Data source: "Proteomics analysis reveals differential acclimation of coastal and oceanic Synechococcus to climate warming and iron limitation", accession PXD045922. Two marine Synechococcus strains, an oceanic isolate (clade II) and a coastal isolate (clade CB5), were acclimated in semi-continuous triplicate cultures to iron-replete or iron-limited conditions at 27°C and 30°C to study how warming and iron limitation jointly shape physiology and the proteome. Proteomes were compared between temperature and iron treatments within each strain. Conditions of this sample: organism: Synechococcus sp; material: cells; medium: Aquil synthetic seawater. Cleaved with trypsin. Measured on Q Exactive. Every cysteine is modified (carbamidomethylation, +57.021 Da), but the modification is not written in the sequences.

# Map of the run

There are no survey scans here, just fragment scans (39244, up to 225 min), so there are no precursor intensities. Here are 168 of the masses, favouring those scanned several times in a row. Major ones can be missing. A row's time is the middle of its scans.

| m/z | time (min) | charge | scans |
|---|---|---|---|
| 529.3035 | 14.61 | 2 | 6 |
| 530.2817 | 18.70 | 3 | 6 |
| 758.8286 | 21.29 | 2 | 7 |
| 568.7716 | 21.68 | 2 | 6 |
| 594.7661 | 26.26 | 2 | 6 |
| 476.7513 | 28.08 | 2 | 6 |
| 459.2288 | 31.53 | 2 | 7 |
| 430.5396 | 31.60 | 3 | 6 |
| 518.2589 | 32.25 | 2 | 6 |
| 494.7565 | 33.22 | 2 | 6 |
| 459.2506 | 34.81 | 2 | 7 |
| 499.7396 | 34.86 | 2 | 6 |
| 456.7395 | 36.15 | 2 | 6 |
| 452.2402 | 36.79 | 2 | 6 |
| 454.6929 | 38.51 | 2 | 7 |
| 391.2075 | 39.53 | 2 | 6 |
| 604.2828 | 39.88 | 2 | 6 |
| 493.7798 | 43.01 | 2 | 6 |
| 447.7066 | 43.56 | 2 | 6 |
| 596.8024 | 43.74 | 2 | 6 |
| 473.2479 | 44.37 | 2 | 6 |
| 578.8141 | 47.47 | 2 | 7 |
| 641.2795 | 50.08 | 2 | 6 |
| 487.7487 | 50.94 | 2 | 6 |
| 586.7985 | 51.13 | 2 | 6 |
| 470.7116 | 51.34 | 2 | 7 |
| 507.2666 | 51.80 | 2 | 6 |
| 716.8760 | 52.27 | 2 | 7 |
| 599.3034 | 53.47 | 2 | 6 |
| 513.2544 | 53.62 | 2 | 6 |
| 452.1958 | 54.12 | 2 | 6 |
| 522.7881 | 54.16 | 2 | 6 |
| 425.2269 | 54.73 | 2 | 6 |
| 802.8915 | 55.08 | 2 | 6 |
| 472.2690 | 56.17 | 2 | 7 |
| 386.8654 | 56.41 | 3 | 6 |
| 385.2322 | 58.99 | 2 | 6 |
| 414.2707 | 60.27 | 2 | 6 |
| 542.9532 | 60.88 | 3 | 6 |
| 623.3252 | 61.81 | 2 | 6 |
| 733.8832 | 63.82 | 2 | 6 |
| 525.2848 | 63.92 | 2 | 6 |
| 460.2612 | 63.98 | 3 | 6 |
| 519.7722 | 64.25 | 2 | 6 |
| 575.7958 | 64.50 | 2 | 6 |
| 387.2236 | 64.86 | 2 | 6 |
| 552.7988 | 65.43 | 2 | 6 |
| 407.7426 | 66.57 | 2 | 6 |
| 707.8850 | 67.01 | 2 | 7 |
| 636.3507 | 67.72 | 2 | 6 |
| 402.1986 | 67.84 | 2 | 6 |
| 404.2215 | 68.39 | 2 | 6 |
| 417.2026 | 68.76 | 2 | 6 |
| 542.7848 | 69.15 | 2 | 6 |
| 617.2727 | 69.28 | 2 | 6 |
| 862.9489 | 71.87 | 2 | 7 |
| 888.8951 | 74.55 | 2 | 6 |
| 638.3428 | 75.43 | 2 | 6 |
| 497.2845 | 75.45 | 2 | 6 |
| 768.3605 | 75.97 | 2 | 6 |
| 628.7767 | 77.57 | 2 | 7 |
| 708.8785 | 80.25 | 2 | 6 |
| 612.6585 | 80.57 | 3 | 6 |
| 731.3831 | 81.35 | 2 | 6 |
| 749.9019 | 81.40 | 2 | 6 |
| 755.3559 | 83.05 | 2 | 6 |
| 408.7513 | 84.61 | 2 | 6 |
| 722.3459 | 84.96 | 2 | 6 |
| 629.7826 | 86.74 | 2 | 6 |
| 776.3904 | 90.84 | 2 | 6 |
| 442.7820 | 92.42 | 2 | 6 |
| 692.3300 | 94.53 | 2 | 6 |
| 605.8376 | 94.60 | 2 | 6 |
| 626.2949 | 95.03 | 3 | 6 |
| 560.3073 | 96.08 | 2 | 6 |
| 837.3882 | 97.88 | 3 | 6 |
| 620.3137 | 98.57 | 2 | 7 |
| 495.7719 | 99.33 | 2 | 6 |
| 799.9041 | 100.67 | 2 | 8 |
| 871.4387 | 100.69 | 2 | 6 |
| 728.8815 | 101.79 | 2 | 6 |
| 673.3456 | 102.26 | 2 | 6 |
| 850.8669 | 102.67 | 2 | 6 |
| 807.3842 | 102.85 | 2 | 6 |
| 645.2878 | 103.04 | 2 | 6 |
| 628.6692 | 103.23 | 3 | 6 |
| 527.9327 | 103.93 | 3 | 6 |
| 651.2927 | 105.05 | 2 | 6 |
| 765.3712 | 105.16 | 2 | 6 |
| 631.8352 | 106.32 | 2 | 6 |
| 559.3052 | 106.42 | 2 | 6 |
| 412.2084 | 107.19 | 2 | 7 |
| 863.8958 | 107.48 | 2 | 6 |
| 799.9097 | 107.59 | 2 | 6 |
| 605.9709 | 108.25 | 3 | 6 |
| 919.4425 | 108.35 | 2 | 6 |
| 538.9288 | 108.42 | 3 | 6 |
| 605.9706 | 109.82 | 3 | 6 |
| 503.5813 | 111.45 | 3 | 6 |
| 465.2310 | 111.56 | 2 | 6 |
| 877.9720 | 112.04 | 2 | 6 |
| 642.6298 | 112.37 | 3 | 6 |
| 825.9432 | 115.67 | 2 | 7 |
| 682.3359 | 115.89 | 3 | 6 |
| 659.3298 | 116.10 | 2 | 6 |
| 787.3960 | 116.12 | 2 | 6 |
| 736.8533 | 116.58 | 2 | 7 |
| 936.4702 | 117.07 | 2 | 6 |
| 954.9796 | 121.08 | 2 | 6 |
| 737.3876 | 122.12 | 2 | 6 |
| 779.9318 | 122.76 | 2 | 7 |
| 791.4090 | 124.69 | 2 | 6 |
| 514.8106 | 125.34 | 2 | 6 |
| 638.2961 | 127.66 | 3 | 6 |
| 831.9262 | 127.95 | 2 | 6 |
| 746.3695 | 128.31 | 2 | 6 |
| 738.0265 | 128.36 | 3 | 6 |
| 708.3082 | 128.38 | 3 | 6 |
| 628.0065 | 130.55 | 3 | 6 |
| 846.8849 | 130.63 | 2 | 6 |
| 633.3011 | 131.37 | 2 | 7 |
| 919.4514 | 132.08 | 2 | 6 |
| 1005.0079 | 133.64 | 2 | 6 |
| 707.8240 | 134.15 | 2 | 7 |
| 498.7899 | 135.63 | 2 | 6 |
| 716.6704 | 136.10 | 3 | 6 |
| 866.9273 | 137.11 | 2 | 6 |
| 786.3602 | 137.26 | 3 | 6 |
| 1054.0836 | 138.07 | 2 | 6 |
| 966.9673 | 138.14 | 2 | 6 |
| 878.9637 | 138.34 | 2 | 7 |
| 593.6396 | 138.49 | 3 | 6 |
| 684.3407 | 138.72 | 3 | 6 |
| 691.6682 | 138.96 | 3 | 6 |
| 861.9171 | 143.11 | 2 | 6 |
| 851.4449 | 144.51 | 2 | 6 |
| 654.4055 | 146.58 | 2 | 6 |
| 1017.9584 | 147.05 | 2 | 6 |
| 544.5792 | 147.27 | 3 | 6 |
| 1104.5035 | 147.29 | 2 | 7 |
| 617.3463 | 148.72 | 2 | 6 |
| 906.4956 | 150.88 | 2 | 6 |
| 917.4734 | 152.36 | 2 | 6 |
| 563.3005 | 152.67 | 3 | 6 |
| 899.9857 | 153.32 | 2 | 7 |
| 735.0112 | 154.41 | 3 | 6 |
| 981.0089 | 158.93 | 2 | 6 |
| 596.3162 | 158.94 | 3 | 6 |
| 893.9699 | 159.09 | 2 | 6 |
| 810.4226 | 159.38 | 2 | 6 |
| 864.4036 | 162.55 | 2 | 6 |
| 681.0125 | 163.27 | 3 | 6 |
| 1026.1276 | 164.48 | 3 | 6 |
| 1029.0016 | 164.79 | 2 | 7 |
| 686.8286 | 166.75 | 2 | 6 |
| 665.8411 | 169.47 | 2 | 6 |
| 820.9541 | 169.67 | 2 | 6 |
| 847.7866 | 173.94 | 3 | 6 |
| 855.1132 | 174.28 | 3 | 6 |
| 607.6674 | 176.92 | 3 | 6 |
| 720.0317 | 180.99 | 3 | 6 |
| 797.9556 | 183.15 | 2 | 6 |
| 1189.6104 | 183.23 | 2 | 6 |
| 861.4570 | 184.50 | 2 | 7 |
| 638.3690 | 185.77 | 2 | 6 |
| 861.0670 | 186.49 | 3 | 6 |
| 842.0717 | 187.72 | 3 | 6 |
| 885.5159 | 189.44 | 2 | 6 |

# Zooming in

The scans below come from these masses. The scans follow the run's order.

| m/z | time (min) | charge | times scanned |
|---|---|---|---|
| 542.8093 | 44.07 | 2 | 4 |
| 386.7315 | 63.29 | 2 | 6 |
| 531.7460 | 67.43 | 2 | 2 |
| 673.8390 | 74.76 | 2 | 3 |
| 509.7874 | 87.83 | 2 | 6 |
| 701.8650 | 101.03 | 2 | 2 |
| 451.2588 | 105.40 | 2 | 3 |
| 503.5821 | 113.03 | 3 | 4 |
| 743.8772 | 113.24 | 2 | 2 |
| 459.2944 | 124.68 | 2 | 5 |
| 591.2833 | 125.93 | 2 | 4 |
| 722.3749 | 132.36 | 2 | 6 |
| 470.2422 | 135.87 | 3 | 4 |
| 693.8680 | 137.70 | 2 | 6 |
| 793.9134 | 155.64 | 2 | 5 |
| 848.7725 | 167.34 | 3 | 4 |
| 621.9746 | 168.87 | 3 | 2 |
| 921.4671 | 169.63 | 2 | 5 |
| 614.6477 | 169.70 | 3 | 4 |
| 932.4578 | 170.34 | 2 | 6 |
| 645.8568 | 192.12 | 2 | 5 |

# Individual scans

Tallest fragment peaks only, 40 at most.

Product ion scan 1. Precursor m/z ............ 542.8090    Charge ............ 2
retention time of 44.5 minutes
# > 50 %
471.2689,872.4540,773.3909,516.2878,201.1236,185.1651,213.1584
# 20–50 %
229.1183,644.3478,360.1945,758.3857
Assignment: LVVEQGVNAR
Confidence: almost certain
Peak annotations:
360.19,y3
516.29,y5
644.35,y6
773.39,y7
872.45,y8
213.16,b2
185.17,a2
201.12,int. VE-CO
229.12,int. VE

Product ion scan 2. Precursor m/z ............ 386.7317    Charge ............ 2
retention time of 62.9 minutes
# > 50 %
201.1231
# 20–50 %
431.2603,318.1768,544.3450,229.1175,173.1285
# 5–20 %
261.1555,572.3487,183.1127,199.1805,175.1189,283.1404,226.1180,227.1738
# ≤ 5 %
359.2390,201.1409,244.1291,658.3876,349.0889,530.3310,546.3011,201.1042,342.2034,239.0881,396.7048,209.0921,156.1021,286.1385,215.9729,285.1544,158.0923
Assignment: DLILGNK
Confidence: almost certain
Peak annotations:
261.16,y2
318.18,y3
431.26,y4
544.35,y5
229.12,b2
342.20,b3
244.13,y2-NH3
201.12,a2
199.18,int. LI-CO
227.17,int. LI
285.15,int. LGN

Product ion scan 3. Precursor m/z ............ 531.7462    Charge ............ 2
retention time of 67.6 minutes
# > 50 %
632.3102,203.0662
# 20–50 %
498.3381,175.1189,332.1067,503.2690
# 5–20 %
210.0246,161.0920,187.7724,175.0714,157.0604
Assignment: SDEVEAAWR
Confidence: almost certain
Peak annotations:
175.12,y1
503.27,y4
632.31,y5
203.07,b2
332.11,b3
175.07,a2

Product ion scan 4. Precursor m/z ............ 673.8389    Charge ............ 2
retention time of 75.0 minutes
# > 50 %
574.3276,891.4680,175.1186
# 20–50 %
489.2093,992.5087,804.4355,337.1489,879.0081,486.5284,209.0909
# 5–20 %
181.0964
Assignment: EPQTSMVNSVVR
Confidence: highly likely
Peak annotations:
175.12,y1
574.33,y5
804.44,y7
891.47,y8
992.51,y9
209.09,b2-H2O
337.15,b3-H2O

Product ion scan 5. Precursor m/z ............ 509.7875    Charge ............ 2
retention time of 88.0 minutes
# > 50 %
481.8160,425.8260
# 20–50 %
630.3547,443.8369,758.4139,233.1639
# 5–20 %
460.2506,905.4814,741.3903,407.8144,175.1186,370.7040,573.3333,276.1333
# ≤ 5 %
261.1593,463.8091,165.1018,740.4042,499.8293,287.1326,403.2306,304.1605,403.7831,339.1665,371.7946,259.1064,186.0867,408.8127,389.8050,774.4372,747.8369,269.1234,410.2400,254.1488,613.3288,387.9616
Assignment: IFQGIGVER
Confidence: almost certain
Peak annotations:
175.12,y1
304.16,y2
403.23,y3
460.25,y4
573.33,y5
630.35,y6
758.41,y7
905.48,y8
261.16,b2
287.13,y2-NH3
613.33,y6-NH3
740.40,y7-H2O
741.39,y7-NH3
370.70,y7-H2O++
233.16,a2
186.09,int. QG
276.13,int. FQ

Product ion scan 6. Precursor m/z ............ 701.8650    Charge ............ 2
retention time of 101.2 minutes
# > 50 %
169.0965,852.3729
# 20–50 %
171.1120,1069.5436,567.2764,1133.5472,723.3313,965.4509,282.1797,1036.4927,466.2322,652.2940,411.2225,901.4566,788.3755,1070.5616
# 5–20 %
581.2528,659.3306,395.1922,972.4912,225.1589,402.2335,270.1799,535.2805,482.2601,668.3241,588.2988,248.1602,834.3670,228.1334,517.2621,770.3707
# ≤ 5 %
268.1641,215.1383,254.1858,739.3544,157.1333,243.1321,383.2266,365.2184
Assignment: GLVPAIEAADAM(+15.99)TK
Confidence: almost certain
Peak annotations:
248.16,y2
395.19,y3
466.23,y4
581.25,y5
652.29,y6
723.33,y7
852.37,y8
965.45,y9
1036.49,y10
1133.55,y11
567.28,y11++
171.11,b2
270.18,b3
402.23,y4-CH4SO
517.26,y5-CH4SO
588.30,y6-CH4SO
659.33,y7-CH4SO
788.38,y8-CH4SO
834.37,y8-H2O
901.46,y9-CH4SO
972.49,y10-CH4SO
1069.54,y11-CH4SO
535.28,y11-CH4SO++
169.10,int. PA
215.14,int. IE-CO
243.13,int. IE
268.16,int. VPA
282.18,int. PAI
411.22,int. PAIE
482.26,int. PAIEA

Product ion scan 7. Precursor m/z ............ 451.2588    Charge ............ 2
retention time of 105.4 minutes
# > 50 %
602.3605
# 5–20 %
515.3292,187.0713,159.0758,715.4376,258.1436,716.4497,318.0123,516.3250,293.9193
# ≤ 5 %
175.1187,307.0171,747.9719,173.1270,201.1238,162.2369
Assignment: GEISVQIR
Confidence: almost certain
Peak annotations:
175.12,y1
515.33,y4
602.36,y5
187.07,b2
159.08,a2
173.13,int. IS-CO
201.12,int. IS

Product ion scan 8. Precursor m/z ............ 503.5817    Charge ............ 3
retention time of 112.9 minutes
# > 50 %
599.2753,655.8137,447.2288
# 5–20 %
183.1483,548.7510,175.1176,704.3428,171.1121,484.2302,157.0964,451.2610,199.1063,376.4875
Assignment: TPLTEAVAAADSQGR with a sodium ion in place of a proton (+21.982 Da) (unlocalised)
Confidence: about even
Peak annotations:
175.12,y1
447.23,y4
548.75,y11++
599.28,y12++
655.81,y13++
199.11,b2
171.11,a2

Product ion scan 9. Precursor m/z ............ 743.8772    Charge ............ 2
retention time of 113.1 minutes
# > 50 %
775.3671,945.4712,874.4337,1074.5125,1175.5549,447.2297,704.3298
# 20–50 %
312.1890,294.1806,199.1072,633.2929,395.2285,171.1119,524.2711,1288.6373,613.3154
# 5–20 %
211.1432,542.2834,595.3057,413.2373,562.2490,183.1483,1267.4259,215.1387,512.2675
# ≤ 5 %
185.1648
Assignment: TPLTEAVAAADSQGR
Confidence: almost certain
Peak annotations:
447.23,y4
562.25,y5
633.29,y6
704.33,y7
775.37,y8
874.43,y9
945.47,y10
1074.51,y11
1175.55,y12
1288.64,y13
199.11,b2
312.19,b3
413.24,b4
542.28,b5
613.32,b6
294.18,b3-H2O
395.23,b4-H2O
524.27,b5-H2O
595.31,b6-H2O
171.11,a2
183.15,int. PL-CO
211.14,int. PL
215.14,int. LT
512.27,int. PLTEA

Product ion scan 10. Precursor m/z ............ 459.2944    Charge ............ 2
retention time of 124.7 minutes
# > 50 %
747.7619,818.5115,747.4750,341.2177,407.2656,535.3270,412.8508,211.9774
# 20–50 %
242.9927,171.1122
Assignment: VAIVQFIK
Confidence: almost certain
Peak annotations:
407.27,y3
535.33,y4
747.48,y6
818.51,y7
171.11,b2
341.22,int. IVQ

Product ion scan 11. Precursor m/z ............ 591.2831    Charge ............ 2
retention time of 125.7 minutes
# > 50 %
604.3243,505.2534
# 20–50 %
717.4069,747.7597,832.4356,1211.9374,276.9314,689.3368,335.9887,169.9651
Assignment: EGYDLVSGWR
Confidence: highly likely
Peak annotations:
505.25,y4
604.32,y5
717.41,y6
832.44,y7

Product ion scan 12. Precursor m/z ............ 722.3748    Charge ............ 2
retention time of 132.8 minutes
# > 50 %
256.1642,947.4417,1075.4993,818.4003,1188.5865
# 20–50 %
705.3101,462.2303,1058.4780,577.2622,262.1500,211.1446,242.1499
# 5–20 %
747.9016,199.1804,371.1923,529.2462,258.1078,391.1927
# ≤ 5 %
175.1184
Assignment: AAILQELQDAESR
Confidence: almost certain
Peak annotations:
175.12,y1
262.15,y2
391.19,y3
462.23,y4
577.26,y5
705.31,y6
818.40,y7
947.44,y8
1075.50,y9
1188.59,y10
256.16,b3
1058.48,y9-NH3
529.25,y9-H2O++
242.15,int. LQ
258.11,int. QE
371.19,int. LQE

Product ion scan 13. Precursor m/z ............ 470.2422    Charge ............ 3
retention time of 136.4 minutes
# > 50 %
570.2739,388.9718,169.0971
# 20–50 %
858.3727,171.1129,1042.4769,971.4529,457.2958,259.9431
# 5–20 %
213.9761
Assignment: GLVPAIEAADAMTK with a sodium ion in place of a proton (+21.982 Da); the site is not settled
Confidence: about even
Peak annotations:
858.37,y8
971.45,y9
1042.48,y10
570.27,y11++
171.11,b2
169.10,int. PA

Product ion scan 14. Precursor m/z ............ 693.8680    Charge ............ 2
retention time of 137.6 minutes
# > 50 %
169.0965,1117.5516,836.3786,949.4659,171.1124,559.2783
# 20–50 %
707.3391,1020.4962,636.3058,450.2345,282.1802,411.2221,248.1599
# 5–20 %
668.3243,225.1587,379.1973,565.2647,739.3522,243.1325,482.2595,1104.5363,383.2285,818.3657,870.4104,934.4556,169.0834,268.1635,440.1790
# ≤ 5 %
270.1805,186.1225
Compared with scan 6, the neutral mass is about 15.99 Da lighter. Recurring here: scan 6's b2, b3 and y2. Shifted by that mass: scan 6's y3 to 379.20, y4 to 450.23, y5 to 565.26, y6 to 636.31, y7 to 707.34.
Assignment: GLVPAIEAADAMTK
Confidence: almost certain
Peak annotations:
248.16,y2
379.20,y3
450.23,y4
565.26,y5
636.31,y6
707.34,y7
836.38,y8
949.47,y9
1020.50,y10
1117.55,y11
559.28,y11++
171.11,b2
270.18,b3
818.37,y8-H2O
169.10,int. PA
243.13,int. IE
268.16,int. VPA
282.18,int. PAI
411.22,int. PAIE
482.26,int. PAIEA

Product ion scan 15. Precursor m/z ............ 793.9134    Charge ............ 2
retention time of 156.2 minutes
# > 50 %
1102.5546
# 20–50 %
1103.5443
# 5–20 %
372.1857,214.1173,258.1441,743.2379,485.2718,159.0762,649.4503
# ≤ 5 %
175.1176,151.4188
Assignment: SAVNIPGLSAEIMER
Confidence: highly likely
Peak annotations:
175.12,y1
1102.55,y10
159.08,b2
258.14,b3
372.19,b4
485.27,b5
214.12,int. VN

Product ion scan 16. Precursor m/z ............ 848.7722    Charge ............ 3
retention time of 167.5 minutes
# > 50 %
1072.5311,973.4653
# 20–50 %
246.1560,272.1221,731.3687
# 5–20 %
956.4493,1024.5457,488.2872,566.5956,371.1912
Assignment: IESHNHPSAVEPFQGAATGVGGILR
Confidence: about even
Peak annotations:
973.47,b9
1072.53,b10

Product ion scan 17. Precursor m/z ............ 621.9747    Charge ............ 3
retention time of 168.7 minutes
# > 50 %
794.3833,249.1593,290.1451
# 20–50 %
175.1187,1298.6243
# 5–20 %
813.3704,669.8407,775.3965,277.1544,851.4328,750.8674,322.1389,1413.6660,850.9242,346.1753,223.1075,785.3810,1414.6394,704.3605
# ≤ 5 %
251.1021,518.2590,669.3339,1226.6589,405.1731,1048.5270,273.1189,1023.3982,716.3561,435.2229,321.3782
Assignment: YISYALLAGDASVLDDR + a sodium ion in place of a proton (+21.982 Da) (site open)
Confidence: highly likely
Peak annotations:
175.12,y1
290.15,y2
405.17,y3
518.26,y4
704.36,y6
775.40,y7
669.33,y13++
750.87,y14++
794.38,y15++
850.92,y16++
277.15,b2
273.12,y2-NH3
785.38,y15-H2O++
346.18,b3-H2O
249.16,a2
223.11,int. SY-CO
251.10,int. SY
322.14,int. SYA
435.22,int. ISYA
851.43,y16++ iso1

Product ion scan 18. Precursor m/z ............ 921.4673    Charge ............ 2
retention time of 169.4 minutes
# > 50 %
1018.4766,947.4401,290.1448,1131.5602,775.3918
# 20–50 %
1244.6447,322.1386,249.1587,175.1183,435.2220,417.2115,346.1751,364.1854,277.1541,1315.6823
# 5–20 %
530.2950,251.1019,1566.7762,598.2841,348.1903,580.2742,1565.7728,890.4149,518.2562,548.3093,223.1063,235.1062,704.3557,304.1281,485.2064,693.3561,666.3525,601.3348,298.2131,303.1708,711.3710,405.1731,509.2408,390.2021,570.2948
Against scan 17, the neutral mass is about 21.98 Da lighter. Recurring here: that scan's b2, y1, y2, y3, y4, y6 and y7.
Assignment: YISYALLAGDASVLDDR
Confidence: almost certain
Peak annotations:
175.12,y1
290.14,y2
405.17,y3
518.26,y4
704.36,y6
775.39,y7
890.41,y8
947.44,y9
1018.48,y10
1131.56,y11
1244.64,y12
1315.68,y13
1565.77,y15
277.15,b2
364.19,b3
598.28,b5
711.37,b6
346.18,b3-H2O
509.24,b4-H2O
580.27,b5-H2O
693.36,b6-H2O
249.16,a2
223.11,int. SY-CO
235.11,int. YA
251.10,int. SY
298.21,int. ALL
304.13,int. SYA-H2O
322.14,int. SYA
348.19,int. YAL
435.22,int. ISYA
1566.78,y15 iso1

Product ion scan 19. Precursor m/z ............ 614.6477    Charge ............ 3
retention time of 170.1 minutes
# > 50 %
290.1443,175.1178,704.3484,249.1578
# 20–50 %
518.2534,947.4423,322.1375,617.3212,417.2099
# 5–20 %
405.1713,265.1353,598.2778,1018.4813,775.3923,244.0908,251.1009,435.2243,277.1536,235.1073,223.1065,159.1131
Same neutral mass as scan 18, at another charge. Shared peaks include that scan's y1, y2, y3, y4, y6, y7, y9 and y10.
Assignment: YISYALLAGDASVLDDR
Confidence: almost certain
Peak annotations:
175.12,y1
290.14,y2
405.17,y3
518.25,y4
617.32,y5
704.35,y6
775.39,y7
947.44,y9
1018.48,y10
277.15,b2
598.28,b5
249.16,a2
223.11,int. SY-CO
235.11,int. YA
244.09,int. AGD
251.10,int. SY
322.14,int. SYA
435.22,int. ISYA

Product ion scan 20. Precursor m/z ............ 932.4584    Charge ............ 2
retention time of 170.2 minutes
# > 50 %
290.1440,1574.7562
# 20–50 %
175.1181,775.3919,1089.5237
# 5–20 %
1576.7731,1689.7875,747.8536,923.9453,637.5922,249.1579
Assignment: YISYALLAGDASVLDDR with a sodium ion in place of a proton (+21.982 Da) (unlocalised)
Confidence: about even
Peak annotations:
175.12,y1
290.14,y2
775.39,y7
1089.52,b10
1574.76,b15
1689.79,b16
249.16,a2
923.95,precursor-NH3++

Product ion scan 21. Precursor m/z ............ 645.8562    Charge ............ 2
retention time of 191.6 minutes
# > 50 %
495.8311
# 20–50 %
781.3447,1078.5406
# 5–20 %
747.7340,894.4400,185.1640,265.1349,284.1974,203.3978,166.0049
Assignment: IVALLPFVNPEG + a sodium ion in place of a proton (+21.982 Da) (site open)
Confidence: about even
Peak annotations:
781.34,y7
894.44,y8
1078.54,y10
284.20,b3
185.16,a2

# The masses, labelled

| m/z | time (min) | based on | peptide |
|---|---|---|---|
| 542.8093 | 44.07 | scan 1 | LVVEQGVNAR |
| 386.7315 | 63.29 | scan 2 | DLILGNK |
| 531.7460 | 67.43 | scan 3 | SDEVEAAWR |
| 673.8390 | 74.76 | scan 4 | EPQTSMVNSVVR |
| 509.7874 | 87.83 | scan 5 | IFQGIGVER |
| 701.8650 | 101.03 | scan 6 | GLVPAIEAADAM(+15.99)TK |
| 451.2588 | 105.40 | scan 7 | GEISVQIR |
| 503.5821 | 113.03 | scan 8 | TPLTEAVAAADSQGR + a sodium ion in place of a proton (+21.982 Da) (site open) (only a guess) |
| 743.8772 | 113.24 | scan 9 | TPLTEAVAAADSQGR |
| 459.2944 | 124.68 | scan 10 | VAIVQFIK |
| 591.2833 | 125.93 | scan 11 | EGYDLVSGWR |
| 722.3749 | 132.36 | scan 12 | AAILQELQDAESR |
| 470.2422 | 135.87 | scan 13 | GLVPAIEAADAMTK with a sodium ion in place of a proton (+21.982 Da) (unlocalised) (only a guess) |
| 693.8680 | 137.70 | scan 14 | GLVPAIEAADAMTK |
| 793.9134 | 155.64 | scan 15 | SAVNIPGLSAEIMER |
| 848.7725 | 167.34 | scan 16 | IESHNHPSAVEPFQGAATGVGGILR (uncertain) |
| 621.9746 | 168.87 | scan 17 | YISYALLAGDASVLDDR, carrying a sodium ion in place of a proton (+21.982 Da) at an undetermined site |
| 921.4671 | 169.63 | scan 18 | YISYALLAGDASVLDDR |
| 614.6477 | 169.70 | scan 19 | YISYALLAGDASVLDDR |
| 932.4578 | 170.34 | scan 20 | YISYALLAGDASVLDDR + a sodium ion in place of a proton (+21.982 Da) (site open) (only a guess) |
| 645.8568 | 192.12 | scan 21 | IVALLPFVNPEG and a sodium ion in place of a proton (+21.982 Da), position not fixed by the fragments (only a guess) |